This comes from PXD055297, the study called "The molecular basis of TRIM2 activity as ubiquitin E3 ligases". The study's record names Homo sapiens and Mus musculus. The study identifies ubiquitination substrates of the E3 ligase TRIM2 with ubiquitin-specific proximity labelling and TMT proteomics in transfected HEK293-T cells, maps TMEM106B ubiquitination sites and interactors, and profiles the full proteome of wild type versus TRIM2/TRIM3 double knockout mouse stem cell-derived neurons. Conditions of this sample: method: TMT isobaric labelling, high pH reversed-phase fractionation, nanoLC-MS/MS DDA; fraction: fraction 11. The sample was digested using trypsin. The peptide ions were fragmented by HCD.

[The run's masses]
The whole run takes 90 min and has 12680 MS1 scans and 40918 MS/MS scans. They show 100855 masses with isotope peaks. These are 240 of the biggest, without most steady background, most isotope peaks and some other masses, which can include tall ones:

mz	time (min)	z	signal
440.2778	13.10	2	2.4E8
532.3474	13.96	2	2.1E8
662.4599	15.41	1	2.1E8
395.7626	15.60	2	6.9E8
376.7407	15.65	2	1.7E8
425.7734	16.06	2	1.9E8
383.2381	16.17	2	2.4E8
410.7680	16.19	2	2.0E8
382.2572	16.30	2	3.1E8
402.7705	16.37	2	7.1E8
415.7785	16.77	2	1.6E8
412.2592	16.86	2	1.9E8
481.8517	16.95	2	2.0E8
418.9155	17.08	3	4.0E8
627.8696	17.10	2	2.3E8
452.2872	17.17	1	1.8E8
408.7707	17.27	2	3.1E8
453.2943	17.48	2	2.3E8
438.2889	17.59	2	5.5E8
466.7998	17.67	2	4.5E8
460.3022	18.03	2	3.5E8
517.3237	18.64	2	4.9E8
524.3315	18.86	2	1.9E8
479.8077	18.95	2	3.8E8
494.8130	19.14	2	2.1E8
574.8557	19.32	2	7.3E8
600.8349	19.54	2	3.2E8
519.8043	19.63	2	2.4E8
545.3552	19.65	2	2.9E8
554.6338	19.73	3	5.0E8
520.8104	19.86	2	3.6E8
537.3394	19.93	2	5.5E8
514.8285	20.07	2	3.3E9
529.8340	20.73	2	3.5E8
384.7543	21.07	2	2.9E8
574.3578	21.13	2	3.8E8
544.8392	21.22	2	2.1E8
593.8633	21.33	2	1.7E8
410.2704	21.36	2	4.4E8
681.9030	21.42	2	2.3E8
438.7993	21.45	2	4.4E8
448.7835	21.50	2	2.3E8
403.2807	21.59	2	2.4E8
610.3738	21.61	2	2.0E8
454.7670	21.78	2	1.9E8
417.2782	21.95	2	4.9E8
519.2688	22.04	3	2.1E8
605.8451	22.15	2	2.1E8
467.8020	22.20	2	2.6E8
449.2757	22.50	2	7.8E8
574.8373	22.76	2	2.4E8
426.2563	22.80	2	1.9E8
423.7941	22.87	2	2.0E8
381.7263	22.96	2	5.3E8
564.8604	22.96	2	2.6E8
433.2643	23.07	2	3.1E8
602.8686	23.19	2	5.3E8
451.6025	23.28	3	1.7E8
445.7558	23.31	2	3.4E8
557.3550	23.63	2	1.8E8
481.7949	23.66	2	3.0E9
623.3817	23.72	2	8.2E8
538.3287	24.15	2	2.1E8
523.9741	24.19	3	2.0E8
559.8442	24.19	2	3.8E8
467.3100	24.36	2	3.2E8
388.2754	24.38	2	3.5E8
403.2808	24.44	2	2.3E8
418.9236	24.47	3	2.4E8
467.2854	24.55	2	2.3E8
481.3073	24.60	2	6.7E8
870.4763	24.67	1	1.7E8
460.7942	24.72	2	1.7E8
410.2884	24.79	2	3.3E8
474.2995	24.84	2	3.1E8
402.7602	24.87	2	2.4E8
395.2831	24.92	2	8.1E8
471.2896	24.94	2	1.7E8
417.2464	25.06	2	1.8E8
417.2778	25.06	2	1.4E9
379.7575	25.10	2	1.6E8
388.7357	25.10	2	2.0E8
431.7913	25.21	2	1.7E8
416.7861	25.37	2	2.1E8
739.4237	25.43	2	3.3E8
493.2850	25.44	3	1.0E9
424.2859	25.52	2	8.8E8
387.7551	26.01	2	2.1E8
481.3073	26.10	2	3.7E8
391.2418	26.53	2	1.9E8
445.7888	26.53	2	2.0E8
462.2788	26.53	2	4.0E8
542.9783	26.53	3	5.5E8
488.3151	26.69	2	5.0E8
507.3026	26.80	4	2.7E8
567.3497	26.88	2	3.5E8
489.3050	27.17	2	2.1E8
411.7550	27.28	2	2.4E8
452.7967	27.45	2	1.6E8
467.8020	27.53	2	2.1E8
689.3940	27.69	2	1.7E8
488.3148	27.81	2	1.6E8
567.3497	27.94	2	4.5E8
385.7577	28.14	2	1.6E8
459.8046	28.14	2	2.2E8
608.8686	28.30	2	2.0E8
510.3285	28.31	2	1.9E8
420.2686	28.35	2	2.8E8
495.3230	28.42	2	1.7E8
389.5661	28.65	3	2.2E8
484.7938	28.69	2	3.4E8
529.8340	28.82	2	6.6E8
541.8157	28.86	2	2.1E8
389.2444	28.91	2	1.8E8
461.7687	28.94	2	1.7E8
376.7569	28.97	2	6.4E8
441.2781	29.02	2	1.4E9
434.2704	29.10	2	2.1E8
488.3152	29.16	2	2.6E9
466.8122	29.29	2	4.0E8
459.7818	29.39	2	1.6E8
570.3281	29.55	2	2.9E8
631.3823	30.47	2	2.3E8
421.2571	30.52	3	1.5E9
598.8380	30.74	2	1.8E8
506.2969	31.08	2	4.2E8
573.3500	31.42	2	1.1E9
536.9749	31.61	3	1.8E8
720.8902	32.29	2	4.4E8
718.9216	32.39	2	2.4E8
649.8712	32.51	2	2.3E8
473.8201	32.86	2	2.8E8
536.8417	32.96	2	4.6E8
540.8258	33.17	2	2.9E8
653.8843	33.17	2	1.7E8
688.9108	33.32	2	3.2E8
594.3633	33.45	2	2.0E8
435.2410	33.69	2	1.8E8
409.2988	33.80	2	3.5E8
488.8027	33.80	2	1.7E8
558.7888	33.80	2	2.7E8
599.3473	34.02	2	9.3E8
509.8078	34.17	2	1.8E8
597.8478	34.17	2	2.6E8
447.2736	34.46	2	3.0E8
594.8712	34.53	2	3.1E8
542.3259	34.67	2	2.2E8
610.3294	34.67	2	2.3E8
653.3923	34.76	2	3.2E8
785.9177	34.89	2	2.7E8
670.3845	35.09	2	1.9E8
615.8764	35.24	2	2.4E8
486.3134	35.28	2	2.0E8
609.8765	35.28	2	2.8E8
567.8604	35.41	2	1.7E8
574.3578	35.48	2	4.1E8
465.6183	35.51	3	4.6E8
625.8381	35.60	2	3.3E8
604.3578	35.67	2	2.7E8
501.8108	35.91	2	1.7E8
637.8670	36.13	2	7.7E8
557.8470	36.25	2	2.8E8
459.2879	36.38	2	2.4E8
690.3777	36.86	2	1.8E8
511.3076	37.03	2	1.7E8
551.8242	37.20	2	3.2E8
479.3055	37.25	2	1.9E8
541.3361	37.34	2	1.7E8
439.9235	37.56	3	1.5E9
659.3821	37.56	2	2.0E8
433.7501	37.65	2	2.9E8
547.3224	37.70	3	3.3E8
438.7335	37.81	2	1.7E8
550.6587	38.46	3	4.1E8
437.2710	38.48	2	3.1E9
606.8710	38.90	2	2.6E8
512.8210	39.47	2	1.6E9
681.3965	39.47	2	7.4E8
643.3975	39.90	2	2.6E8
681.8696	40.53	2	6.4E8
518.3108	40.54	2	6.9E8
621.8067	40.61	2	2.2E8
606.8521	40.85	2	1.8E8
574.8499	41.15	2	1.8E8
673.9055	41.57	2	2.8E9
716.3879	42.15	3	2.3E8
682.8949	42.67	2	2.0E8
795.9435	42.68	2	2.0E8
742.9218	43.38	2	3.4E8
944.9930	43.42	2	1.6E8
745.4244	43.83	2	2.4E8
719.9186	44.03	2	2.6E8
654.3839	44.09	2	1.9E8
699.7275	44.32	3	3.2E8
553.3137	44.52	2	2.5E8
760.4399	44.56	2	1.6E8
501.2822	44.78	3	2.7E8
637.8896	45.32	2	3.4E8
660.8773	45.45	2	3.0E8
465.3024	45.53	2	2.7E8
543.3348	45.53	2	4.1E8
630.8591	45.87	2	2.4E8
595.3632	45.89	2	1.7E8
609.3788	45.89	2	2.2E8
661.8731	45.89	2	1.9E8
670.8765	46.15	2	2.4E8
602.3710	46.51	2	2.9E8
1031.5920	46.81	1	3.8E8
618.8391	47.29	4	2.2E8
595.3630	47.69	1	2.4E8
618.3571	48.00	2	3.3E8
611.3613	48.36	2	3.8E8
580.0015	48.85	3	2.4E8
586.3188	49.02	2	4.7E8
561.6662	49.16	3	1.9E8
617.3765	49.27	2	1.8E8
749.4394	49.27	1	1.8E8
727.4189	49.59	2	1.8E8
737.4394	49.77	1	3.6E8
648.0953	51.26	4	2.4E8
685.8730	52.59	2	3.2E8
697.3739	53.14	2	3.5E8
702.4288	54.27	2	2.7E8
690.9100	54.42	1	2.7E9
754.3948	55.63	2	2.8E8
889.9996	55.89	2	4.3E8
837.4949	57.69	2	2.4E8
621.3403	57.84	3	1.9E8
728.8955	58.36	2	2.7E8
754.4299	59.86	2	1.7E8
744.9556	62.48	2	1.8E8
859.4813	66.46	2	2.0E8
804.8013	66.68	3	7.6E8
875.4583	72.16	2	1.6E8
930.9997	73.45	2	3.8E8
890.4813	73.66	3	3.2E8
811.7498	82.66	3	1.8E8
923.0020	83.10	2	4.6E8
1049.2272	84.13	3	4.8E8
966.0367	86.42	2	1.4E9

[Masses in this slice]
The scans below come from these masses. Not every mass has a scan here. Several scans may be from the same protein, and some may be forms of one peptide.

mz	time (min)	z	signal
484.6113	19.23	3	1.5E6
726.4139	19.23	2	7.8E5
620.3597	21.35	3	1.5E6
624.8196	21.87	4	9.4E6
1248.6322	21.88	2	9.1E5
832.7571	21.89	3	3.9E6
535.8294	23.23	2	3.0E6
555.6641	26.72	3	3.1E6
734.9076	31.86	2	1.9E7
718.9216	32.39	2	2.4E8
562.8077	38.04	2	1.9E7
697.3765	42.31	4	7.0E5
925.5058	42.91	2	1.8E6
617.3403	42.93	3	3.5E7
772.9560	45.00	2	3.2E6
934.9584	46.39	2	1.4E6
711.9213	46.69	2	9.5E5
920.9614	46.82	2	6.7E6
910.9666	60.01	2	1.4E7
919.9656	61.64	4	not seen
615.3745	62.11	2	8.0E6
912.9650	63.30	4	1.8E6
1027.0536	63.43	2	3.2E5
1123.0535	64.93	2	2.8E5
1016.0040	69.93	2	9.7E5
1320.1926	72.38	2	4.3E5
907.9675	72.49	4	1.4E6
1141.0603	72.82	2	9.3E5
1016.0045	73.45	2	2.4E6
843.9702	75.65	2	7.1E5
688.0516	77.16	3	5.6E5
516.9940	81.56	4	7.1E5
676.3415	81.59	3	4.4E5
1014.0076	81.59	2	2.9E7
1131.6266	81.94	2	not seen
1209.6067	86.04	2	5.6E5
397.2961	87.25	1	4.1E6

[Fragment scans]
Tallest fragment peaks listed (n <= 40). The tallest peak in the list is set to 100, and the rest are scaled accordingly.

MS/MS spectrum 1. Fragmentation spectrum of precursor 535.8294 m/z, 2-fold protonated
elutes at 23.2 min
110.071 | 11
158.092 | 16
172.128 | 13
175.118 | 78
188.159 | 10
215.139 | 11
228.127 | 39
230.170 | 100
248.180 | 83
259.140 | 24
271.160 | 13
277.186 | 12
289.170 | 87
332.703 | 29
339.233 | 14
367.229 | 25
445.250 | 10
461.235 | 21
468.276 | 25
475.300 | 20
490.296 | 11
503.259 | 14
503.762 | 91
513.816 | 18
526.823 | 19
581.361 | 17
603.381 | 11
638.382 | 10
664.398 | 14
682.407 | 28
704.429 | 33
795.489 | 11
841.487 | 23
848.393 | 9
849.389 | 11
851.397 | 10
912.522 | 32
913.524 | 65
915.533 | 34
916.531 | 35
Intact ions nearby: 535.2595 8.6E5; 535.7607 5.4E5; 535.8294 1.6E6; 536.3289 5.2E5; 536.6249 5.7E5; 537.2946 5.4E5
Best hit: (tmt)-HTTLLTR
Estimated confidence: fairly high, 95%
Could also be: none
Protein: Vasopressin V1b receptor (AVPR1B, P47901, Homo sapiens)
Annotation: 110.071: imm H, 158.092: y1-NH3, 175.118: y1, 230.170: intact tag, 259.140: y2-NH3, 332.703: b4-H2O++, 339.233: a1, 367.229: b1, 468.276: b2, 526.823: p-H2O++, 603.381: y5, 664.398: b4-H2O, 682.407: b4, 704.429: y6, 795.489: b5

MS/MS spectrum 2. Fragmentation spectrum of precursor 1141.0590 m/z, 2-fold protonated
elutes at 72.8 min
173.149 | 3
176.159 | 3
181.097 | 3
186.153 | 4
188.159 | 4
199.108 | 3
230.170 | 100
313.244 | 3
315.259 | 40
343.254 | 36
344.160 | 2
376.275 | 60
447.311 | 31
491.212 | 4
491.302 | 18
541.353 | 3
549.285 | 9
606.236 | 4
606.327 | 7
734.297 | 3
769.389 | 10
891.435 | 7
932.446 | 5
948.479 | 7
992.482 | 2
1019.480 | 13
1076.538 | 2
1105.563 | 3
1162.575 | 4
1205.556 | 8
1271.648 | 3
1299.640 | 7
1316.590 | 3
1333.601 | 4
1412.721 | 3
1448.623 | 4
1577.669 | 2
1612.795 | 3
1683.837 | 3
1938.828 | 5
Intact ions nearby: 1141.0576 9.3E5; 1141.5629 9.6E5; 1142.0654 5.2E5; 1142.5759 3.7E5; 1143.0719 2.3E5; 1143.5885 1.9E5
Best hit: (tmt)-IPTYEDQWSYYDDK(tmt)
Estimated confidence: high, 99%
Could also be: none
Protein: Tight junction protein 1 (Tjp1, P39447)
Annotation: 181.097: int PT-H2O, 199.108: int PT, 230.170: intact tag, 315.259: a1, 343.254: b1, 376.275: y1, 491.212: int PTYE, 491.302: y2, 541.353: b3, 606.236: int PTYED, 606.327: y3, 734.297: int PTYEDQ, 769.389: y4, 932.446: y5, 948.479: b6, 1019.480: y6, 1076.538: b7, 1205.556: y7, 1316.590: y8-NH3, 1333.601: y8, 1448.623: y9, 1577.669: y10, 1938.828: y13

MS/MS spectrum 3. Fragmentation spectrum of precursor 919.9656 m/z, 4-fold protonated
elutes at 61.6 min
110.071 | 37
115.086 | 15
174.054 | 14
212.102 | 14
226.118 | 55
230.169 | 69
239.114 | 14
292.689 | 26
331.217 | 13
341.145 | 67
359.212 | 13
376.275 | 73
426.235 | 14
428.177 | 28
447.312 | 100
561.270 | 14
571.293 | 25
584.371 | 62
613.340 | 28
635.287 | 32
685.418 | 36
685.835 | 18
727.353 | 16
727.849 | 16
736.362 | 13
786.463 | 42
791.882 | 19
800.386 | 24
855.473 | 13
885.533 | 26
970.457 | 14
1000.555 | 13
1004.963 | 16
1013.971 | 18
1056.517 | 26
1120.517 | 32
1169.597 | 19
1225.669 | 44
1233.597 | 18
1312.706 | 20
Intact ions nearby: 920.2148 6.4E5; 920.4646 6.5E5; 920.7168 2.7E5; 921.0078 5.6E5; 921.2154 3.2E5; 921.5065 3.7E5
Best hit: (tmt)-EM(ox)EPLGW(diox)IHTQPNESPQLSPQDVTTHAK(tmt)
Estimated confidence: fairly high, 85%
Could also be: none
Protein: Pre-mRNA-processing-splicing factor 8 (Prpf8, Q99PV0)
Annotation: 110.071: imm H, 212.102: int PN, 226.118: int QP, 230.169: intact tag, 239.114: int HT, 292.689: y3++, 331.217: a1, 341.145: int PNE, 359.212: b1, 376.275: y1, 426.235: int SPQL, 428.177: int PNES, 447.312: y2, 571.293: b3-CH4SO, 584.371: y3, 613.340: y9++, 635.287: b3, 685.418: y4, 685.835: b9++, 727.353: b10-H2O++, 727.849: b10-H2O++ isotope, 736.362: b10++, 786.463: y5, 800.386: b11++, 885.533: y6, 970.457: b14++, 1000.555: y7, 1004.963: b15-H2O++, 1013.971: b15++, 1056.517: b7-CH4SO, 1120.517: b7, 1169.597: b8-CH4SO, 1225.669: y9, 1233.597: b8, 1312.706: y10

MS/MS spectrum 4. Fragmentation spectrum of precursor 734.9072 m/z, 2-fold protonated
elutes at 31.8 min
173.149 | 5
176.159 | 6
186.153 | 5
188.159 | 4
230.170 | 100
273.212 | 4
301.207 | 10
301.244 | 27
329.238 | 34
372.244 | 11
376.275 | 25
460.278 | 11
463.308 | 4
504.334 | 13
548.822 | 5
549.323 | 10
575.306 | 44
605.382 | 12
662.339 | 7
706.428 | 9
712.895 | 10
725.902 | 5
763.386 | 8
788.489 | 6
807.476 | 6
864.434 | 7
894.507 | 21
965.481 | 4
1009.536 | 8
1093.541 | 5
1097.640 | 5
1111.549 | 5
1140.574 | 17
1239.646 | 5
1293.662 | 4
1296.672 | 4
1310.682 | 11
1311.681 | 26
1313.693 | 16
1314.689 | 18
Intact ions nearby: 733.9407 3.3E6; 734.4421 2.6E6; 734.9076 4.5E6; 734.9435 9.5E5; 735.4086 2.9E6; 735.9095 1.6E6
Best hit: (tmt)-VMDSTTTQK(tmt)
Estimated confidence: high, 99%
Could also be: none
Protein: Pre-mRNA-processing-splicing factor 8 (Prpf8, Q99PV0)
Annotation: 230.170: intact tag, 301.244: a1, 329.238: b1, 376.275: y1, 460.278: b2, 504.334: y2, 575.306: b3, 605.382: y3, 662.339: b4, 706.428: y4, 725.902: p-H2O++, 763.386: b5, 807.476: y5, 864.434: b6, 894.507: y6, 965.481: b7, 1009.536: y7, 1093.541: b8, 1140.574: y8

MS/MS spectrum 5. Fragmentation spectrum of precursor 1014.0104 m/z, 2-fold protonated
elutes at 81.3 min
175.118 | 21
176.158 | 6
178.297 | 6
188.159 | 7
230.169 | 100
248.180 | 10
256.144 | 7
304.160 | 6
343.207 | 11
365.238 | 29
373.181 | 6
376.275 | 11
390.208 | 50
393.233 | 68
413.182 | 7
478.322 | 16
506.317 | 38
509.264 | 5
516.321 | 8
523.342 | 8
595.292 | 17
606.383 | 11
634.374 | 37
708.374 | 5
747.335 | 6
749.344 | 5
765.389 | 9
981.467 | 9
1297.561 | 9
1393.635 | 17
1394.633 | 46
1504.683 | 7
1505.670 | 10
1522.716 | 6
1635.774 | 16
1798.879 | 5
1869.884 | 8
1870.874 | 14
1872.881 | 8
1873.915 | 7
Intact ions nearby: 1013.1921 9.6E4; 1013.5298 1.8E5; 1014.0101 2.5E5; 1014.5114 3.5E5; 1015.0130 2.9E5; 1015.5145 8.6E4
Best hit: (tmt)-YIQPWESEFIDSQR
Estimated confidence: high, 99%
Could also be: none
Protein: Pre-mRNA-processing-splicing factor 8 (Prpf8, Q99PV0)
Annotation: 175.118: y1, 230.169: intact tag, 365.238: a1, 373.181: y3-NH3, 390.208: y3, 393.233: b1, 413.182: int PWE, 478.322: a2, 506.317: b2, 606.383: a3, 634.374: b3, 765.389: y6, 981.467: y8, 1393.635: y11

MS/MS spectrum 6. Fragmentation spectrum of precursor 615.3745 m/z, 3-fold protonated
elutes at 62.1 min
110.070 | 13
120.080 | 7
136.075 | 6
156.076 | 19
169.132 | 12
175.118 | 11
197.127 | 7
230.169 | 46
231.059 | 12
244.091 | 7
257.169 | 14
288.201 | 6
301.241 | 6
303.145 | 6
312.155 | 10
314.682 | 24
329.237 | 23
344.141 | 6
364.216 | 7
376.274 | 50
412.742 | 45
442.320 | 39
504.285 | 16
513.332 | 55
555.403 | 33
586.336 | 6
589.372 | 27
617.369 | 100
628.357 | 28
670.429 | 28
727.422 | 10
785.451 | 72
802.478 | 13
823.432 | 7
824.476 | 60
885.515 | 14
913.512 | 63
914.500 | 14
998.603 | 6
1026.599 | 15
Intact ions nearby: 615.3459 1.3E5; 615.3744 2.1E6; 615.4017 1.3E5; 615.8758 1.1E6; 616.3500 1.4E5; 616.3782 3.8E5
Best hit: unassigned

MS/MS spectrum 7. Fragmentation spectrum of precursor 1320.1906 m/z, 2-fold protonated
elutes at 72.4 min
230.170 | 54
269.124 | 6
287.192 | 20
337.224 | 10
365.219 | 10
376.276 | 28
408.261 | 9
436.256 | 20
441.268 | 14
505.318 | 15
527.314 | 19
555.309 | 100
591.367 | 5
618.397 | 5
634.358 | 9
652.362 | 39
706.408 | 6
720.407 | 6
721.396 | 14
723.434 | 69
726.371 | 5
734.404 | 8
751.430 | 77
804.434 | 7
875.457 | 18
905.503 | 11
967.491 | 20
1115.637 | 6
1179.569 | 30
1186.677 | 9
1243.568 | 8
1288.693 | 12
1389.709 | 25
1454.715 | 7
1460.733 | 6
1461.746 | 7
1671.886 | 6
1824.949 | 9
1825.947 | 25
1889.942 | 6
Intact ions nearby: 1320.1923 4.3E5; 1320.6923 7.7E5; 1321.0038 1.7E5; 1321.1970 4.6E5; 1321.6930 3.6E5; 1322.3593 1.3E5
Best hit: (tmt)-GPGNPVPGPLAPLPDYM(ox)SEEK(tmt)
Estimated confidence: high, 99%
Could also be: none
Protein: Pre-mRNA-processing-splicing factor 8 (Prpf8, Q99PV0)
Annotation: 230.170: intact tag, 269.124: int PGN, 287.192: b1, 365.219: int PGPL, 376.276: y1, 436.256: int PGPLA, 441.268: b3, 505.318: y2, 527.314: a4, 555.309: b4, 634.358: y3, 652.362: b5, 721.396: y4, 723.434: a6, 734.404: b6-NH3, 751.430: b6, 804.434: y5-CH4SO, 905.503: b8, 967.491: y6-CH4SO, 1115.637: b10, 1179.569: y8-CH4SO, 1186.677: b11, 1243.568: y8, 1389.709: y10-CH4SO, 1824.949: y15-CH4SO

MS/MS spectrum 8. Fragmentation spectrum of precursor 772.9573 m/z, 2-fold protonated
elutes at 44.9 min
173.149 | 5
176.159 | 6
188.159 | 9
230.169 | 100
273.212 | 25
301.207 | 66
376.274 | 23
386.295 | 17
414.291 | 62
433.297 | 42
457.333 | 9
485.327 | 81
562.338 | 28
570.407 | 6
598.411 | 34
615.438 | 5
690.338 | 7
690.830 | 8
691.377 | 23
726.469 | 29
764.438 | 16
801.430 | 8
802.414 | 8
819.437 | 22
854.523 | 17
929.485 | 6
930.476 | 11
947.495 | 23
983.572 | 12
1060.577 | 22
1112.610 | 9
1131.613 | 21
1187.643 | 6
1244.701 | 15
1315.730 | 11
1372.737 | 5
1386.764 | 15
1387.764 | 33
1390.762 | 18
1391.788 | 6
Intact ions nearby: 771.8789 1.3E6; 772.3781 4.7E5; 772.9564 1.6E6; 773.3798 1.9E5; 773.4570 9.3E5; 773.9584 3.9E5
Best hit: (tmt)-ALALQQEEGK(tmt)
Estimated confidence: high, 99%
Could also be: none
Protein: Mitochondrial chaperone BCS1 (Bcs1l, Q9CZP5)
Annotation: 230.169: intact tag, 273.212: a1, 301.207: b1, 376.274: y1, 386.295: a2, 414.291: b2, 433.297: y2, 457.333: a3, 485.327: b3, 562.338: y3, 598.411: b4, 691.377: y4, 726.469: b5, 764.438: p-NH3++, 801.430: y5-H2O, 802.414: y5-NH3, 819.437: y5, 854.523: b6, 929.485: y6-H2O, 930.476: y6-NH3, 947.495: y6, 983.572: b7, 1060.577: y7, 1112.610: b8, 1131.613: y8, 1244.701: y9

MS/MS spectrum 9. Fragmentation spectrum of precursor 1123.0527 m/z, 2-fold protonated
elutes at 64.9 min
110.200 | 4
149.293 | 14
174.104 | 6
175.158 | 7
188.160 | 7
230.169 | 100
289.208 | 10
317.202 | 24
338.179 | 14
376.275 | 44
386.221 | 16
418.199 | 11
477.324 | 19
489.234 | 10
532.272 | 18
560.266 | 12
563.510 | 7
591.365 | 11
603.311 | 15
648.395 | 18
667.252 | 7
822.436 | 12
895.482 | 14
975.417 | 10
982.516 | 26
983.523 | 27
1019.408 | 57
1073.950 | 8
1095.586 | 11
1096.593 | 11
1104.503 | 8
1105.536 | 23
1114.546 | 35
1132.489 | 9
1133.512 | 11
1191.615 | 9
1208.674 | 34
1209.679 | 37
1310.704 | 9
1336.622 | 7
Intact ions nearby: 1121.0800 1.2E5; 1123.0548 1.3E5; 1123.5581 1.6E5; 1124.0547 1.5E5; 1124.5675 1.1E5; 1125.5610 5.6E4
Best hit: unknown

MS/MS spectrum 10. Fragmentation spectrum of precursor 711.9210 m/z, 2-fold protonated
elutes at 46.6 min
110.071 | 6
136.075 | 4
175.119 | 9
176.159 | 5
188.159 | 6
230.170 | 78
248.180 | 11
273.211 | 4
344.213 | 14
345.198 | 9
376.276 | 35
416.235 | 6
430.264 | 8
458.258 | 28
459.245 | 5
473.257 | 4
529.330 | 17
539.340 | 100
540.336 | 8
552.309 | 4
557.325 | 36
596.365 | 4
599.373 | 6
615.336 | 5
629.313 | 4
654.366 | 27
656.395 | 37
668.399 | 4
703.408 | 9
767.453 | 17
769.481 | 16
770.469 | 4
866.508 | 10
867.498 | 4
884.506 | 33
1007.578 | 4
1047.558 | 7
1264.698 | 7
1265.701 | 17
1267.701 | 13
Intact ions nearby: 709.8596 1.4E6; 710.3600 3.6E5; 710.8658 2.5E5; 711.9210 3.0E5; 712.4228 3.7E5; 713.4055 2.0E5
Best hit: (tmt)-NNVVIN(deam)YK(tmt)
Estimated confidence: high, 99%
Could also be: none
Protein: Pre-mRNA-processing-splicing factor 8 (Prpf8, Q99PV0)
Annotation: 136.075: imm Y, 230.170: intact tag, 344.213: b1, 376.276: y1, 430.264: a2, 458.258: b2, 529.330: a3, 539.340: y2, 557.325: b3, 654.366: y3, 656.395: b4, 703.408: p-NH3++, 767.453: y4, 769.481: b5, 884.506: b6, 1047.558: b7

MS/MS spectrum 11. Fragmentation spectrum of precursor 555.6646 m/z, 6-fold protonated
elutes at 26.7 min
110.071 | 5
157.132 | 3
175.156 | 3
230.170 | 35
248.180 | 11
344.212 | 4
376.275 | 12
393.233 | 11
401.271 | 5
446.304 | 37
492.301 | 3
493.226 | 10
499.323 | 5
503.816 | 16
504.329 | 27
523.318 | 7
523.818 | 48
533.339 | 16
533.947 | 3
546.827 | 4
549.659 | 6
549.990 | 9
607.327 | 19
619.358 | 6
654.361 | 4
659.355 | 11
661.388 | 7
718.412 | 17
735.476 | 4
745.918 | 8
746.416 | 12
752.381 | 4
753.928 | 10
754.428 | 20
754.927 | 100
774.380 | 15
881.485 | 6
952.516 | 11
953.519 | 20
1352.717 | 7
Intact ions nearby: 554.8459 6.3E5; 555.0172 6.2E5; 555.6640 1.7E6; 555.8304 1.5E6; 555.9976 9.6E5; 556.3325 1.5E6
Best hit: no reliable match

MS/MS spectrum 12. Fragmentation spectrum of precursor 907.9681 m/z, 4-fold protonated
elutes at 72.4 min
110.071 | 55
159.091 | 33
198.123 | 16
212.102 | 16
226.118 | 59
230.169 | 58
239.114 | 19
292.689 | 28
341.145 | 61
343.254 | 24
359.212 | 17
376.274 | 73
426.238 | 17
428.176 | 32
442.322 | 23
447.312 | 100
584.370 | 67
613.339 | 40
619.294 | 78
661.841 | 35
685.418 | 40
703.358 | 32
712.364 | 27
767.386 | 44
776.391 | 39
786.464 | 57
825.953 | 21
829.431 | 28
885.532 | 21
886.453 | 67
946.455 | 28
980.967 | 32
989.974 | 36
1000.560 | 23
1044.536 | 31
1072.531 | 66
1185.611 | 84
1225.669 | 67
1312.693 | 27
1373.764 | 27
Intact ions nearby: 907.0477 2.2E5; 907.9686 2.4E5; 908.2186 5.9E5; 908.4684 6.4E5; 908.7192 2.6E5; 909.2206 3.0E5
Compared with scan 3, the neutral mass is about 47.99 Da lighter. The peaks in common include scan 3's y3++, y4, y5, y6, y7, y9, y9++ and y10. Shifted by that mass, divided by the ion's charge: that scan's b7 to 1072.531, b8 to 1185.611, b9++ to 661.841, b10++ to 712.364, b11++ to 776.391.
Best hit: (tmt)-EMEPLGWIHTQPNESPQLSPQDVTTHAK(tmt)
Estimated confidence: high, 99%
Could also be: none
Protein: Pre-mRNA-processing-splicing factor 8 (Prpf8, Q99PV0)
Annotation: 110.071: imm H, 159.091: imm W, 198.123: int QP-CO, 212.102: int PN, 226.118: int QP, 230.169: intact tag, 239.114: int HT, 292.689: y3++, 341.145: int PNE, 359.212: b1, 376.274: y1, 428.176: int PNES, 447.312: y2, 584.370: y3, 613.339: y9++, 619.294: b3, 661.841: b9++, 685.418: y4, 703.358: b10-H2O++, 712.364: b10++, 767.386: b11-H2O++, 776.391: b11++, 786.464: y5, 825.953: y13++, 829.431: b5, 885.532: y6, 886.453: b6, 946.455: b14++, 980.967: b15-H2O++, 989.974: b15++, 1000.560: y7, 1044.536: a7, 1072.531: b7, 1185.611: b8, 1225.669: y9, 1312.693: y10

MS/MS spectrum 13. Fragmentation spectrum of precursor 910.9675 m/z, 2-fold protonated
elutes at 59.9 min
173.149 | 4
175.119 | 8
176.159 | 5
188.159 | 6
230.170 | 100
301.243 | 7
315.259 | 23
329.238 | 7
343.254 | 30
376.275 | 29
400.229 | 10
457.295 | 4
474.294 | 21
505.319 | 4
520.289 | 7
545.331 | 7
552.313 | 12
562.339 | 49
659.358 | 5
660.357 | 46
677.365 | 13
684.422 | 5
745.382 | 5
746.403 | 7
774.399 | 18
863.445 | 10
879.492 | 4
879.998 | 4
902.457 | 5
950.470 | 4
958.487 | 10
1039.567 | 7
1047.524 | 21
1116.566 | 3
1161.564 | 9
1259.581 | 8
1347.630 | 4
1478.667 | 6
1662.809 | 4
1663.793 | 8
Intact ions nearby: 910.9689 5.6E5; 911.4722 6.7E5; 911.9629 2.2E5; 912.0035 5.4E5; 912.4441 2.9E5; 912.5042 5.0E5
Best hit: (tmt)-IMADNPSWDGEK(tmt)
Estimated confidence: high, 99%
Could also be: none
Protein: Pre-mRNA-processing-splicing factor 8 (Prpf8, Q99PV0)
Annotation: 230.170: intact tag, 315.259: a1, 343.254: b1, 376.275: y1, 474.294: b2, 505.319: y2, 545.331: b3, 562.339: y3, 659.358: y4-H2O, 660.357: b4, 677.365: y4, 746.403: a5, 774.399: b5, 863.445: y5, 902.457: p-NH3++, 950.470: y6, 958.487: b7, 1047.524: y7, 1161.564: y8, 1259.581: b9, 1347.630: y10, 1478.667: y11

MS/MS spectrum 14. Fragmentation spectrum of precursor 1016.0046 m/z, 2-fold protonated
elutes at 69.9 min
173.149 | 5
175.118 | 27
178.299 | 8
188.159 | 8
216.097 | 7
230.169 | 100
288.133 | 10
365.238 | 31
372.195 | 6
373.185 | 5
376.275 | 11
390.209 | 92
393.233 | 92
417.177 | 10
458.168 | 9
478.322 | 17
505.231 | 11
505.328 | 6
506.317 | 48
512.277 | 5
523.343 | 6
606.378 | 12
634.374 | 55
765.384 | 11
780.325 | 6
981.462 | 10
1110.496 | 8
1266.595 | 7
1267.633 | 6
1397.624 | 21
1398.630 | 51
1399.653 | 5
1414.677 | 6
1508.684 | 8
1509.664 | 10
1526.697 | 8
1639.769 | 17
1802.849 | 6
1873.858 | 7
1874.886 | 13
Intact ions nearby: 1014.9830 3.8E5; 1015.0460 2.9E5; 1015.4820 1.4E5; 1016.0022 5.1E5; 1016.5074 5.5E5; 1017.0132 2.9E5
Relative to scan 5, this peptide measures about 3.99 Da heavier. Recurring here: scan 5's b1, b2, b3, y1, y3, y6 and y8. Moved by the same mass: that scan's y11 to 1397.624.
Best hit: (tmt)-YIQPW(kyn)ESEFIDSQR
Estimated confidence: fairly high, 85%
Could also be: none
Protein: Pre-mRNA-processing-splicing factor 8 (Prpf8, Q99PV0)
Annotation: 175.118: y1, 216.097: int SQ, 230.169: intact tag, 288.133: int PW(kyn), 365.238: a1, 372.195: y3-H2O, 373.185: y3-NH3, 390.209: y3, 393.233: b1, 417.177: int PW(kyn)E, 478.322: a2, 505.231: y4, 506.317: b2, 606.378: a3, 634.374: b3, 765.384: y6, 981.462: y8, 1110.496: y9, 1266.595: b8, 1397.624: y11

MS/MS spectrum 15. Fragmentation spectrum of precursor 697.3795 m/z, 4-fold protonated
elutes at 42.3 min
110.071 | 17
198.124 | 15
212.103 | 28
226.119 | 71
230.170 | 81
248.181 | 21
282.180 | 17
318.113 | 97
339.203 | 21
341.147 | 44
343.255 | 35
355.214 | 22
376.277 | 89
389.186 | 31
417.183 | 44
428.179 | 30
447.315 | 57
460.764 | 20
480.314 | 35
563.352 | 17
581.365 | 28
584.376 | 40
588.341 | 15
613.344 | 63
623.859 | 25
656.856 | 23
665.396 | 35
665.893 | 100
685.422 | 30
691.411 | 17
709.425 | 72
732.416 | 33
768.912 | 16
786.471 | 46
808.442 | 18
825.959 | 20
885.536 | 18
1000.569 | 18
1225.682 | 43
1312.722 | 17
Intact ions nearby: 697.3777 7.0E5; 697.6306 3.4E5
Compared with scan 12, this peptide measures about 842.35 Da lighter. Recurring here: that scan's y4, y5, y6, y7, y9, y9++, y10 and y13++. Shifted by that mass, divided by the ion's charge: scan 12's b8 to 343.255 (b1 here), b11++ to 355.214 (b4++ here).
Best hit: (tmt)-IHTQPNESPQLSPQDVTTHAK(tmt)
Estimated confidence: high, 99%
Could also be: none
Protein: Pre-mRNA-processing-splicing factor 8 (Prpf8, Q99PV0)
Annotation: 110.071: imm H, 198.124: int QP-CO, 212.103: int PN, 226.119: int QP, 230.170: intact tag, 282.180: b3-H2O++, 339.203: int PQL, 341.147: int PNE, 343.255: b1, 355.214: b4++, 376.277: y1, 428.179: int PNES, 447.315: y2, 460.764: b6++, 480.314: b2, 563.352: b3-H2O, 581.365: b3, 584.376: y3, 613.344: y9++, 656.856: y10++, 685.422: y4, 691.411: b4-H2O, 709.425: b4, 768.912: y12-NH3++, 786.471: y5, 825.959: y13++, 885.536: y6, 1000.569: y7, 1225.682: y9, 1312.722: y10

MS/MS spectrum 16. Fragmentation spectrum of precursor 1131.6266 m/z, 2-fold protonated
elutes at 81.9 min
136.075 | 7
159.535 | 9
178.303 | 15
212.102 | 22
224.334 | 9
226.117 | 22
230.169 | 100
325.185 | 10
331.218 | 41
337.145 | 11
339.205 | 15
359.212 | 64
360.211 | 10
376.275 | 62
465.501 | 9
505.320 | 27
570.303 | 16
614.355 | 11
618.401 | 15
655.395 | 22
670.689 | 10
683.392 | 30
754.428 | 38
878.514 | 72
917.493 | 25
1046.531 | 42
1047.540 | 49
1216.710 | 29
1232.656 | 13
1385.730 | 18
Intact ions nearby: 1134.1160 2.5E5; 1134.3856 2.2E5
Best hit: (tmt)-EPNLAYEPQLPYIEK(tmt)
Estimated confidence: high, 99%
Could also be: none
Protein: Tight junction protein 1 (Tjp1, P39447)
Annotation: 136.075: imm Y, 212.102: int PN, 226.117: int PQ, 230.169: intact tag, 325.185: int PNL, 331.218: a1, 339.205: int PQL, 359.212: b1, 376.275: y1, 505.320: y2, 570.303: b3, 618.401: y3, 655.395: a4, 683.392: b4, 754.428: b5, 878.514: y5, 917.493: b6, 1046.531: b7, 1047.540: b7 isotope, 1216.710: y8

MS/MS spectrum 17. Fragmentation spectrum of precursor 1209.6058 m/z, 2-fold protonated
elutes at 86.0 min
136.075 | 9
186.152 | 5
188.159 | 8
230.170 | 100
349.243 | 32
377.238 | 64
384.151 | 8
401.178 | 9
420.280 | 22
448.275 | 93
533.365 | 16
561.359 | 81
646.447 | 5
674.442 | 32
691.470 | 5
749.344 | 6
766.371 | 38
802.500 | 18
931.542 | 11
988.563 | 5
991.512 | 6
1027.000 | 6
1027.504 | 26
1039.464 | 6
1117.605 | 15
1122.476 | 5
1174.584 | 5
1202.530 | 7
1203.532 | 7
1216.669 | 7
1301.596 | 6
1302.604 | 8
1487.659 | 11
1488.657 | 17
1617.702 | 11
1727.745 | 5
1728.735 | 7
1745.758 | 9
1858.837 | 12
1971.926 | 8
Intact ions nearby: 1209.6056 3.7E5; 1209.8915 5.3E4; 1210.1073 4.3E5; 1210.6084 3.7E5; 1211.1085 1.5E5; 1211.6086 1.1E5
Best hit: (tmt)-FALLQEGEVYSADREDLYA
Estimated confidence: high, 99%
Could also be: none
Protein: Pre-mRNA-processing-splicing factor 8 (Prpf8, Q99PV0)
Annotation: 136.075: imm Y, 230.170: intact tag, 349.243: a1, 377.238: b1, 401.178: int DRE, 420.280: a2, 448.275: b2, 533.365: a3, 561.359: b3, 646.447: a4, 674.442: b4, 749.344: y6-NH3, 766.371: y6, 802.500: b5, 931.542: b6, 988.563: b7, 1027.000: b16++, 1039.464: y9, 1117.605: b8, 1202.530: y10, 1203.532: y10 isotope, 1216.669: b9, 1301.596: y11, 1302.604: y11 isotope, 1487.659: y13, 1488.657: y13 isotope, 1727.745: y15-NH3, 1728.735: y15-NH3 isotope

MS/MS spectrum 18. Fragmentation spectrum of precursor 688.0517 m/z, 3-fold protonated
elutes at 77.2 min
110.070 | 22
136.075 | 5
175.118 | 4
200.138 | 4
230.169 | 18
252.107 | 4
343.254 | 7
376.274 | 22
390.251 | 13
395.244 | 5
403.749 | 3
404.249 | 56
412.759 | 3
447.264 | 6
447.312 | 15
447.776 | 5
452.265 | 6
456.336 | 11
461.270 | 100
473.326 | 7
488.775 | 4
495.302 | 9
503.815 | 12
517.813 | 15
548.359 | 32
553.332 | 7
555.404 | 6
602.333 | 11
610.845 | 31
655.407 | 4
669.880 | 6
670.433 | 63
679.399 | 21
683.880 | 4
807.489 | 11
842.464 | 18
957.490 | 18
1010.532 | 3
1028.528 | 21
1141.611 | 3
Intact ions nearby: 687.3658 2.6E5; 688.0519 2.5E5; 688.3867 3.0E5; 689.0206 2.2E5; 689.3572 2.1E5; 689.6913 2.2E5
Best hit: (tmt)-LIVDHNIADYMTAK(tmt)
Estimated confidence: high, 99%
Could also be: none
Protein: Pre-mRNA-processing-splicing factor 8 (Prpf8, Q99PV0)
Annotation: 110.070: imm H, 136.075: imm Y, 230.169: intact tag, 252.107: int HN, 343.254: b1, 376.274: y1, 395.244: b5-H2O++, 404.249: b5++, 447.312: y2, 452.265: b6-H2O++, 456.336: b2, 461.270: b6++, 517.813: b7++, 548.359: y3, 553.332: b8++, 555.404: b3, 602.333: b9-NH3++, 610.845: b9++, 670.433: b4, 679.399: y4, 807.489: b5, 842.464: y5, 957.490: y6, 1028.528: y7, 1141.611: y8

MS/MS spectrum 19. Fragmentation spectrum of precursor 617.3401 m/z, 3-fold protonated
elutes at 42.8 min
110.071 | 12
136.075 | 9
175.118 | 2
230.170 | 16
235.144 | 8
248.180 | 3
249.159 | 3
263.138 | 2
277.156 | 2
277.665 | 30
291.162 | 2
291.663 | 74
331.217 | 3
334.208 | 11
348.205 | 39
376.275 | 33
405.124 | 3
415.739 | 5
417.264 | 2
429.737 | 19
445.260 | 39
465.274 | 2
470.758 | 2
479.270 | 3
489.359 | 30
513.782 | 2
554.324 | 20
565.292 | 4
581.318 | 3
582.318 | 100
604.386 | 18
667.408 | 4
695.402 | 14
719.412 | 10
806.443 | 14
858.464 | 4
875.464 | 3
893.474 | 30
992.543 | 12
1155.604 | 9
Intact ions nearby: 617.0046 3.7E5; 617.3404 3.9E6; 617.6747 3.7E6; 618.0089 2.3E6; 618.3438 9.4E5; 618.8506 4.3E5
Best hit: (tmt)-TNHIYVSSDDIK(tmt)
Estimated confidence: high, 99%
Could also be: none
Protein: Pre-mRNA-processing-splicing factor 8 (Prpf8, Q99PV0)
Annotation: 110.071: imm H, 136.075: imm Y, 230.170: intact tag, 235.144: int YV-CO, 249.159: int IY-CO, 263.138: int YV, 277.156: int IY, 291.663: b3++, 331.217: b1, 348.205: b4++, 376.275: y1, 405.124: int SSDD, 417.264: a2, 429.737: b5++, 445.260: b2, 470.758: b6-NH3++, 479.270: b6++, 489.359: y2, 513.782: b7-H2O++, 554.324: a3, 565.292: b3-NH3, 582.318: b3, 604.386: y3, 667.408: a4, 695.402: b4, 719.412: y4, 806.443: y5, 858.464: b5, 875.464: y6-H2O, 893.474: y6, 992.543: y7, 1155.604: y8

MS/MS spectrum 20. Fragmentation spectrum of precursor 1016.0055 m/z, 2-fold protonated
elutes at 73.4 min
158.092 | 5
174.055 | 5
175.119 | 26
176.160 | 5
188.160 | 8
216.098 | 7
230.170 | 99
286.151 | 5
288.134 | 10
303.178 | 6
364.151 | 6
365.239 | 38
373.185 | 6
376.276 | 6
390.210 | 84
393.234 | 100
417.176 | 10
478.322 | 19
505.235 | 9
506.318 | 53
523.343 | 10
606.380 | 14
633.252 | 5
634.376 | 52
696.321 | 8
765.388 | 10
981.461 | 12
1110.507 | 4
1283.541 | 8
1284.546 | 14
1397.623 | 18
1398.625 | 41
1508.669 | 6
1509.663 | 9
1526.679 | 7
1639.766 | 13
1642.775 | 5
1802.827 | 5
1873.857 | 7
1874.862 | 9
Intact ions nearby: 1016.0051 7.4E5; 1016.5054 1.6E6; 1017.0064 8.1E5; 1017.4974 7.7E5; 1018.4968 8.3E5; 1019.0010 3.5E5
The same precursor as scan 14, but 4 min later. The peaks in common include scan 14's b3, y1, y3, y4, y6, y8, y9 and y11.
Best hit: (tmt)-YIQPW(kyn)ESEFIDSQR
Estimated confidence: fairly high, 90%
Could also be: none
Protein: Pre-mRNA-processing-splicing factor 8 (Prpf8, Q99PV0)
Annotation: 158.092: y1-NH3, 175.119: y1, 216.098: int SQ, 230.170: intact tag, 286.151: y2-NH3, 288.134: int PW(kyn), 303.178: y2, 364.151: int SEF, 365.239: a1, 373.185: y3-NH3, 390.210: y3, 393.234: b1, 417.176: int PW(kyn)E, 478.322: a2, 505.235: y4, 506.318: b2, 606.380: a3, 633.252: int PW(kyn)ESE, 634.376: b3, 765.388: y6, 981.461: y8, 1110.507: y9, 1397.623: y11, 1508.669: y12-NH3, 1509.663: y12-NH3 isotope

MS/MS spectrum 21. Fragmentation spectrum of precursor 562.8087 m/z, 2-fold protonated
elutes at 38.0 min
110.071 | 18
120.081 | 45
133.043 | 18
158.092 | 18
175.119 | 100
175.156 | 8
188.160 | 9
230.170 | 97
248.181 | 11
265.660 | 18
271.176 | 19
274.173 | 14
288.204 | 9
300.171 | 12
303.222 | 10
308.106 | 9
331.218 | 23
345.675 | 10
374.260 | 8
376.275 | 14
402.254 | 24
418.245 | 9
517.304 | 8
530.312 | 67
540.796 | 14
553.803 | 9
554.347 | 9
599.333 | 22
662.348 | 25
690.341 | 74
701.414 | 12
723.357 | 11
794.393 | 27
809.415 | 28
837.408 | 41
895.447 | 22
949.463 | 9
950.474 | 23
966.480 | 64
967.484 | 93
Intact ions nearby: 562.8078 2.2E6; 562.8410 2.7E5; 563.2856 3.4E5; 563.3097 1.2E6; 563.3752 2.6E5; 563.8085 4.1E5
Best hit: (tmt)-TAQC(cam)FLR
Estimated confidence: high, 99%
Could also be: none
Protein: Pre-mRNA-processing-splicing factor 8 (Prpf8, Q99PV0)
Annotation: 120.081: imm F, 133.043: imm C(cam), 158.092: y1-NH3, 175.119: y1, 230.170: intact tag, 271.176: y2-NH3, 288.204: y2, 303.222: a1, 308.106: int C(cam)F, 331.218: b1, 374.260: a2, 402.254: b2, 418.245: y3-NH3, 530.312: b3, 553.803: p-H2O++, 662.348: a4, 690.341: b4, 723.357: y5, 794.393: y6, 809.415: a5, 837.408: b5

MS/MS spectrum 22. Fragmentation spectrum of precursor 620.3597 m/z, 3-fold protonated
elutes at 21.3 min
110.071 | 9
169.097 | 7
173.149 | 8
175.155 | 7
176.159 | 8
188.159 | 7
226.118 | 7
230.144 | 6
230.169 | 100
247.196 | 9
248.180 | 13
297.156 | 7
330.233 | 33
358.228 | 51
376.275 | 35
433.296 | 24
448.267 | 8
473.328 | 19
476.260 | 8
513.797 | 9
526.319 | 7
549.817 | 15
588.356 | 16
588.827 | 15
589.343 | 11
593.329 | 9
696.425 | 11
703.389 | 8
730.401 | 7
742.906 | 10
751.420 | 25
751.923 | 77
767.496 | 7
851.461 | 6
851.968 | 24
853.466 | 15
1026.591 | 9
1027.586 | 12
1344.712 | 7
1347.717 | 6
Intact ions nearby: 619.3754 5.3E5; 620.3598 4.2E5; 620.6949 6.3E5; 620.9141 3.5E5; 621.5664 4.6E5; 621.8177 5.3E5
Best hit: (tmt)-QPALGHPGQRPDK(tmt)
Estimated confidence: high, 99%
Could also be: none
Protein: Tight junction protein 1 (Tjp1, P39447)
Annotation: 110.071: imm H, 230.169: intact tag, 330.233: a1, 358.228: b1, 376.275: y1, 476.260: int PALGH, 513.797: y7++, 526.319: b3, 588.356: y3, 696.425: b5, 742.906: y12-NH3++, 751.420: y12++, 1026.591: y7

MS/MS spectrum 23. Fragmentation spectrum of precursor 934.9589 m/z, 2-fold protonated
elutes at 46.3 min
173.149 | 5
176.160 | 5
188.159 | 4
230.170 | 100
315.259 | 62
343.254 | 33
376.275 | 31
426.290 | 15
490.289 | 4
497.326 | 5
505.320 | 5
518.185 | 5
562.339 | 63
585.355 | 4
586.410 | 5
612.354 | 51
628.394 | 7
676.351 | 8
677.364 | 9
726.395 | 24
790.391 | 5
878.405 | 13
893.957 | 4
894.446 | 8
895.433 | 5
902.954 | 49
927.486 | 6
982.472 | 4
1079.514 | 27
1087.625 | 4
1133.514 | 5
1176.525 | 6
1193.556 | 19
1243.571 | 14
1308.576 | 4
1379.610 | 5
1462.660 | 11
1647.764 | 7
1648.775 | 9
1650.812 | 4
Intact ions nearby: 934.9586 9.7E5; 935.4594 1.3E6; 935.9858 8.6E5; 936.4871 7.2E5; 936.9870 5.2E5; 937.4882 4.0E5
Compared with scan 13, this peptide measures about 47.98 Da heavier. The peaks in common include scan 13's b1, y1, y2, y3 and y4.
Best hit: (tmt)-IM(ox)ADNPSW(diox)DGEK(tmt)
Estimated confidence: fairly high, 90%
Could also be: none
Protein: Pre-mRNA-processing-splicing factor 8 (Prpf8, Q99PV0)
Annotation: 230.170: intact tag, 315.259: a1, 343.254: b1, 376.275: y1, 426.290: b2-CH4SO, 490.289: b2, 497.326: b3-CH4SO, 505.320: y2, 518.185: int PSW(diox)D, 562.339: y3, 612.354: b4-CH4SO, 676.351: b4, 677.364: y4, 726.395: b5-CH4SO, 790.391: b5, 878.405: y5-NH3, 895.433: y5, 902.954: p-CH4SO++, 982.472: y6, 1079.514: y7, 1176.525: y8-NH3, 1193.556: y8, 1243.571: b9-CH4SO, 1308.576: y9, 1379.610: y10, 1462.660: y11-CH4SO

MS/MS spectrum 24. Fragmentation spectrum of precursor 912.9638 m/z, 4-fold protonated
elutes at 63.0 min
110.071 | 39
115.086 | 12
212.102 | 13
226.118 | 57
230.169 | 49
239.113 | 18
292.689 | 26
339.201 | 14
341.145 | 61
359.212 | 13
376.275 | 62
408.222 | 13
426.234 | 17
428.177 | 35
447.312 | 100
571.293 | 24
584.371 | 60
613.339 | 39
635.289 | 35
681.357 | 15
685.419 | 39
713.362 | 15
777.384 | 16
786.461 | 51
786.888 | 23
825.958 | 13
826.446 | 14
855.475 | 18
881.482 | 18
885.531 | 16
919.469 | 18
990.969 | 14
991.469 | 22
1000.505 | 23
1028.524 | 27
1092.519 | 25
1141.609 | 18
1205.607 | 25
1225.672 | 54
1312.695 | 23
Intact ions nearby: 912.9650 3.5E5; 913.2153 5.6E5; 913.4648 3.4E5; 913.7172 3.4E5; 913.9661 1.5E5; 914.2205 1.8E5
Best hit: (tmt)-EM(ox)EPLGW(kyn)IHTQPNESPQLSPQDVTTHAK(tmt)
Estimated confidence: very low, 35%
Could also be: none
Protein: Pre-mRNA-processing-splicing factor 8 (Prpf8, Q99PV0), if the peptide is right
Annotation: 110.071: imm H, 212.102: int PN, 226.118: int QP, 230.169: intact tag, 239.113: int HT, 292.689: y3++, 339.201: int PQL, 341.145: int PNE, 359.212: b1, 376.275: y1, 426.234: int SPQL, 428.177: int PNES, 447.312: y2, 571.293: b3-CH4SO, 584.371: y3, 613.339: y9++, 635.289: b3, 685.419: y4, 777.384: b11-H2O++, 786.461: y5, 825.958: y13++, 885.531: y6, 990.969: b15-H2O++, 991.469: b15-NH3++, 1028.524: b7-CH4SO, 1092.519: b7, 1141.609: b8-CH4SO, 1205.607: b8, 1225.672: y9, 1312.695: y10

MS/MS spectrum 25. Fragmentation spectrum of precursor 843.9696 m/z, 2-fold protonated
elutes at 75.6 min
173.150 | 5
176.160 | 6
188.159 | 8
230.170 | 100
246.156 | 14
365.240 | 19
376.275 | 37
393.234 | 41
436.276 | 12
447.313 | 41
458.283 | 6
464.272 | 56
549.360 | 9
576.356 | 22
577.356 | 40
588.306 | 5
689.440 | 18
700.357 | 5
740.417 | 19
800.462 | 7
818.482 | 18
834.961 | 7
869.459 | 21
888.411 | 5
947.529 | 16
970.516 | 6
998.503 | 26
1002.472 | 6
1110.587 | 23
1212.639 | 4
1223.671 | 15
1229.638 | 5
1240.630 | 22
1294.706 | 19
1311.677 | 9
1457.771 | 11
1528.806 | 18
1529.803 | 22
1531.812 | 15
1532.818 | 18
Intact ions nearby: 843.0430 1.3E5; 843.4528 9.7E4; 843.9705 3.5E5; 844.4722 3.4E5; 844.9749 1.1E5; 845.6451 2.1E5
Best hit: (tmt)-YALYEELEAK(tmt)
Estimated confidence: high, 99%
Could also be: none
Protein: Crooked neck-like protein 1 (Crnkl1, P63154)
Annotation: 230.170: intact tag, 365.240: a1, 376.275: y1, 393.234: b1, 436.276: a2, 447.313: y2, 464.272: b2, 549.360: a3, 576.356: y3, 577.356: b3, 689.440: y4, 740.417: b4, 818.482: y5, 834.961: p-H2O++, 869.459: b5, 947.529: y6, 998.503: b6, 1110.587: y7, 1212.639: a8, 1223.671: y8, 1240.630: b8, 1294.706: y9, 1311.677: b9

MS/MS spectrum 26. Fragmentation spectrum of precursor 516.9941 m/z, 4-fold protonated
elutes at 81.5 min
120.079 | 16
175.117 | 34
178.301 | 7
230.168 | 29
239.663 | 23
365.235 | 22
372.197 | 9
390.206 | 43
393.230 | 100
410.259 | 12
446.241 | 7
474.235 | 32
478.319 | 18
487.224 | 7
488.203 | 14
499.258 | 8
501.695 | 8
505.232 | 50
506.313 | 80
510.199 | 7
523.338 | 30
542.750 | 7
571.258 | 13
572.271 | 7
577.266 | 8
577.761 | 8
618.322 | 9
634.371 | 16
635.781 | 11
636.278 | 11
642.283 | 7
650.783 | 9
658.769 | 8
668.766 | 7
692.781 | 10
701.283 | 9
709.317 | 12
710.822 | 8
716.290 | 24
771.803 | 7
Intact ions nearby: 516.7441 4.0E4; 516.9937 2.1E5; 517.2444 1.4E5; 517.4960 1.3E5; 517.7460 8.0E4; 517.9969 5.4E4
Against scan 5, this peptide measures about 37.94 Da heavier. Recurring here: scan 5's b1, b2, b3, y1 and y3.
Best hit: (tmt)-YIQPWESEFIDSQR and a calcium ion in place of two protons (+37.947 Da), position not fixed by the fragments
Estimated confidence: fairly high, 90%
Could also be: none
Protein: Pre-mRNA-processing-splicing factor 8 (Prpf8, Q99PV0)
Annotation: 120.079: imm F, 175.117: y1, 230.168: intact tag, 365.235: a1, 372.197: y3-H2O, 390.206: y3, 393.230: b1, 478.319: a2, 487.224: y4-H2O, 488.203: y4-NH3, 501.695: y8-NH3++, 505.232: y4, 506.313: b2, 510.199: y8++, 634.371: b3, 716.290: y11++, 771.803: y12-NH3++

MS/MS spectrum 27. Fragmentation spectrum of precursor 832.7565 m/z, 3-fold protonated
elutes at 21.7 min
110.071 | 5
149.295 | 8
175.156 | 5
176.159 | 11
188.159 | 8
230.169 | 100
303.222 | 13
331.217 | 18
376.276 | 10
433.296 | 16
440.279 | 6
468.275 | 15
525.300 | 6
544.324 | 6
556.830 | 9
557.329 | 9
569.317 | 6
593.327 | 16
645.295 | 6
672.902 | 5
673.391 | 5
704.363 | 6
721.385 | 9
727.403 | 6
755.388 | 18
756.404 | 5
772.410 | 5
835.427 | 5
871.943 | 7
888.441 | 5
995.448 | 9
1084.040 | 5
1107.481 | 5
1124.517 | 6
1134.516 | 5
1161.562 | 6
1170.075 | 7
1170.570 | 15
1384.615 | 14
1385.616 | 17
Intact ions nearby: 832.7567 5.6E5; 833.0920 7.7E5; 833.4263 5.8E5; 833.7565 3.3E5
Best hit: (tmt)-THTGEK(tmt)PYEC(cam)NQC(cam)GK(tmt)
Estimated confidence: high, 99%
Could also be: none
Protein: Zinc finger protein 180 (ZNF180, Q9UJW8, Homo sapiens) (or a close relative)
Annotation: 110.071: imm H, 230.169: intact tag, 303.222: a1, 331.217: b1, 376.276: y1, 433.296: y2, 440.279: a2, 468.275: b2, 556.830: b6++, 557.329: b6++ isotope, 593.327: y3, 704.363: y4-NH3, 721.385: y4, 755.388: b5, 835.427: y5, 888.441: b11++, 1107.481: y7-NH3, 1384.615: y9, 1385.616: y9 isotope

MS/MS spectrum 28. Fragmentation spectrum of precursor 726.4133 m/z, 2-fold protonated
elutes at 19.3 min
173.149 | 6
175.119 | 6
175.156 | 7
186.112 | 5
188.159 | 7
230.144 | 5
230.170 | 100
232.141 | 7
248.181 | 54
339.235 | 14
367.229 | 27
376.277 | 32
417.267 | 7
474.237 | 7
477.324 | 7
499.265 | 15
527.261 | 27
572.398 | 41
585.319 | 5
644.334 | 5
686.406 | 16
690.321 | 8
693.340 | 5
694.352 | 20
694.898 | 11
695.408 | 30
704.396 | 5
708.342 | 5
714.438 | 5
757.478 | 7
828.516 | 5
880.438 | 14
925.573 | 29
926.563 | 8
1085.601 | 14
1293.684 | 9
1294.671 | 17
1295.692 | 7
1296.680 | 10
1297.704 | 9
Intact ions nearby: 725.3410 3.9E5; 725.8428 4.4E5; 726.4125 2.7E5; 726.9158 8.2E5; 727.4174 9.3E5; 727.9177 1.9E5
Best hit: (tmt)-HC(cam)PAGQPVK(tmt)
Estimated confidence: high, 99%
Could also be: none
Protein: Pre-mRNA-processing-splicing factor 8 (Prpf8, Q99PV0)
Annotation: 230.170: intact tag, 339.235: a1, 367.229: b1, 376.277: y1, 499.265: a2, 527.261: b2, 572.398: y3, 757.478: y5, 828.516: y6, 880.438: b6, 925.573: y7, 1085.601: y8

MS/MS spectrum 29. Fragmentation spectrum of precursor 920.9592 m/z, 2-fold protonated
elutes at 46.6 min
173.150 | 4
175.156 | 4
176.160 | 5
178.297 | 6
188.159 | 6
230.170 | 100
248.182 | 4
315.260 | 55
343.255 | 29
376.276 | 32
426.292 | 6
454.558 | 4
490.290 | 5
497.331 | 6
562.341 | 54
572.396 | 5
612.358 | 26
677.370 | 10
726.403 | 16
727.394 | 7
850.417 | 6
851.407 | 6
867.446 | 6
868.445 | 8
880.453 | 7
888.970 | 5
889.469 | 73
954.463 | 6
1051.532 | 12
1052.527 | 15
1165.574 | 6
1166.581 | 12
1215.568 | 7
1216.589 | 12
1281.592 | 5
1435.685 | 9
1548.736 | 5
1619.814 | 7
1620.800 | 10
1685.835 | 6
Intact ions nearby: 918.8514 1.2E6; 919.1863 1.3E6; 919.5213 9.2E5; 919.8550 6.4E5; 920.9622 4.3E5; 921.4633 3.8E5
Against scan 13, this peptide measures about 19.98 Da heavier. The peaks in common include scan 13's b1, y1, y3 and y4.
Best hit: (tmt)-IM(ox)ADNPSW(kyn)DGEK(tmt)
Estimated confidence: fairly high, 90%
Could also be: none
Protein: Pre-mRNA-processing-splicing factor 8 (Prpf8, Q99PV0)
Annotation: 230.170: intact tag, 315.260: a1, 343.255: b1, 376.276: y1, 426.292: b2-CH4SO, 490.290: b2, 497.331: b3-CH4SO, 562.341: y3, 612.358: b4-CH4SO, 677.370: y4, 726.403: b5-CH4SO, 850.417: y5-NH3, 867.446: y5, 888.970: p-CH4SO++, 954.463: y6, 1051.532: y7, 1052.527: y7 isotope, 1165.574: y8

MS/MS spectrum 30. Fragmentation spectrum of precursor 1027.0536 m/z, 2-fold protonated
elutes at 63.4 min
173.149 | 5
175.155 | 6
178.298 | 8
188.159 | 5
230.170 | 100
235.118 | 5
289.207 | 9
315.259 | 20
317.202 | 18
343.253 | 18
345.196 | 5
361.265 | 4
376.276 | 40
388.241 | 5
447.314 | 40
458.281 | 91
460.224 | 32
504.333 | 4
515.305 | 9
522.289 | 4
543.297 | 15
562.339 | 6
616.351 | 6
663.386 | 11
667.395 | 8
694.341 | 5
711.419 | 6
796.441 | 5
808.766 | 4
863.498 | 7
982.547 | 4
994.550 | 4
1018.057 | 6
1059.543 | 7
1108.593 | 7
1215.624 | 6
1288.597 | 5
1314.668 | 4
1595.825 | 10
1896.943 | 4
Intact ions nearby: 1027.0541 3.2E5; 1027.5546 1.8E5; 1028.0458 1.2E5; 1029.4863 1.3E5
Best hit: (tmt)-IN(deam)GTVTENMSLTDAK(tmt)
Estimated confidence: fairly high, 90%
Could also be: none
Protein: Tight junction protein 1 (Tjp1, P39447)
Annotation: 230.170: intact tag, 315.259: a1, 343.253: b1, 376.276: y1, 447.314: y2, 458.281: b2, 515.305: b3, 562.339: y3, 616.351: b4, 663.386: y4, 863.498: y6, 994.550: y7, 1018.057: p-H2O++, 1059.543: b8, 1108.593: y8, 1595.825: y13

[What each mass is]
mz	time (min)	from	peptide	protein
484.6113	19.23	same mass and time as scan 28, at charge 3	(tmt)-HC(cam)PAGQPVK(tmt)	Prpf8
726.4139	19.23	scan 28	(tmt)-HC(cam)PAGQPVK(tmt)	Prpf8
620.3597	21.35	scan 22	(tmt)-QPALGHPGQRPDK(tmt)	Tjp1
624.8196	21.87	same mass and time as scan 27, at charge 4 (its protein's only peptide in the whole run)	(tmt)-THTGEK(tmt)PYEC(cam)NQC(cam)GK(tmt)	ZNF180 (or a close relative) (rests on one peptide)
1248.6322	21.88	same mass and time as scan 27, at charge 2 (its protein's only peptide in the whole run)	(tmt)-THTGEK(tmt)PYEC(cam)NQC(cam)GK(tmt)	ZNF180 (or a close relative) (rests on one peptide)
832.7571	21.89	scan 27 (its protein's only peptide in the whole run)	(tmt)-THTGEK(tmt)PYEC(cam)NQC(cam)GK(tmt)	ZNF180 (or a close relative) (rests on one peptide)
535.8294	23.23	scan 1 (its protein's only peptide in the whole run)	(tmt)-HTTLLTR	AVPR1B (rests on one peptide)
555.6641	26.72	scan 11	unknown	-
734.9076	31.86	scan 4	(tmt)-VMDSTTTQK(tmt)	Prpf8
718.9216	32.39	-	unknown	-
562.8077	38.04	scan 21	(tmt)-TAQC(cam)FLR	Prpf8
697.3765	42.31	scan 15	(tmt)-IHTQPNESPQLSPQDVTTHAK(tmt)	Prpf8
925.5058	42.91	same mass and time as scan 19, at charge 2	(tmt)-TNHIYVSSDDIK(tmt)	Prpf8
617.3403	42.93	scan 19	(tmt)-TNHIYVSSDDIK(tmt)	Prpf8
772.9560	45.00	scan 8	(tmt)-ALALQQEEGK(tmt)	Bcs1l
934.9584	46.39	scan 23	(tmt)-IM(ox)ADNPSW(diox)DGEK(tmt)	Prpf8
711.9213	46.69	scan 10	(tmt)-NNVVIN(deam)YK(tmt)	Prpf8
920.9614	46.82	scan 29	(tmt)-IM(ox)ADNPSW(kyn)DGEK(tmt)	Prpf8
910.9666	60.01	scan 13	(tmt)-IMADNPSWDGEK(tmt)	Prpf8
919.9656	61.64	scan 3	(tmt)-EM(ox)EPLGW(diox)IHTQPNESPQLSPQDVTTHAK(tmt)	Prpf8
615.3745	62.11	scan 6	unknown	-
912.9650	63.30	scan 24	(tmt)-EM(ox)EPLGW(kyn)IHTQPNESPQLSPQDVTTHAK(tmt) (only a guess)	Prpf8, if the peptide is right
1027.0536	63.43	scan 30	(tmt)-IN(deam)GTVTENMSLTDAK(tmt)	Tjp1
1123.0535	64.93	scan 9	unknown	-
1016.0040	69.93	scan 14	(tmt)-YIQPW(kyn)ESEFIDSQR	Prpf8
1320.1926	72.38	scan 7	(tmt)-GPGNPVPGPLAPLPDYM(ox)SEEK(tmt)	Prpf8
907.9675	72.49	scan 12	(tmt)-EMEPLGWIHTQPNESPQLSPQDVTTHAK(tmt)	Prpf8
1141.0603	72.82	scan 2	(tmt)-IPTYEDQWSYYDDK(tmt)	Tjp1
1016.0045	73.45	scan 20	(tmt)-YIQPW(kyn)ESEFIDSQR	Prpf8
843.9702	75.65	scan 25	(tmt)-YALYEELEAK(tmt)	Crnkl1
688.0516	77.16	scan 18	(tmt)-LIVDHNIADYMTAK(tmt)	Prpf8
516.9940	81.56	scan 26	(tmt)-YIQPWESEFIDSQR and a calcium ion in place of two protons (+37.947 Da), position not fixed by the fragments	Prpf8
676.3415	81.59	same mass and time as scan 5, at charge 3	(tmt)-YIQPWESEFIDSQR	Prpf8
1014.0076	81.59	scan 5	(tmt)-YIQPWESEFIDSQR	Prpf8
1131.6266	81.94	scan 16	(tmt)-EPNLAYEPQLPYIEK(tmt)	Tjp1
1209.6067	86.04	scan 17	(tmt)-FALLQEGEVYSADREDLYA	Prpf8
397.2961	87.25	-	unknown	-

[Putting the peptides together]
- Scans 2, 16, 22 and 30: 4 peptides of Tight junction protein 1 (Tjp1, P39447). These scans cover residues 232-246, 1021-1048 and 1084-1097 of its 1745 residues.
- Scans 3, 4, 5, 7, 10, 12, 13, 14, 15, 17, 18, 19, 20, 21, 23, 26, 28 and 29: 12 peptides of Pre-mRNA-processing-splicing factor 8 (Prpf8, Q99PV0). These scans cover residues 9-29, 434-442, 999-1020, 1225-1231, 1371-1384, 1651-1659, 2087-2098, 2171-2210 and 2317-2335 of its 2335 residues. Scan 24 may belong here too.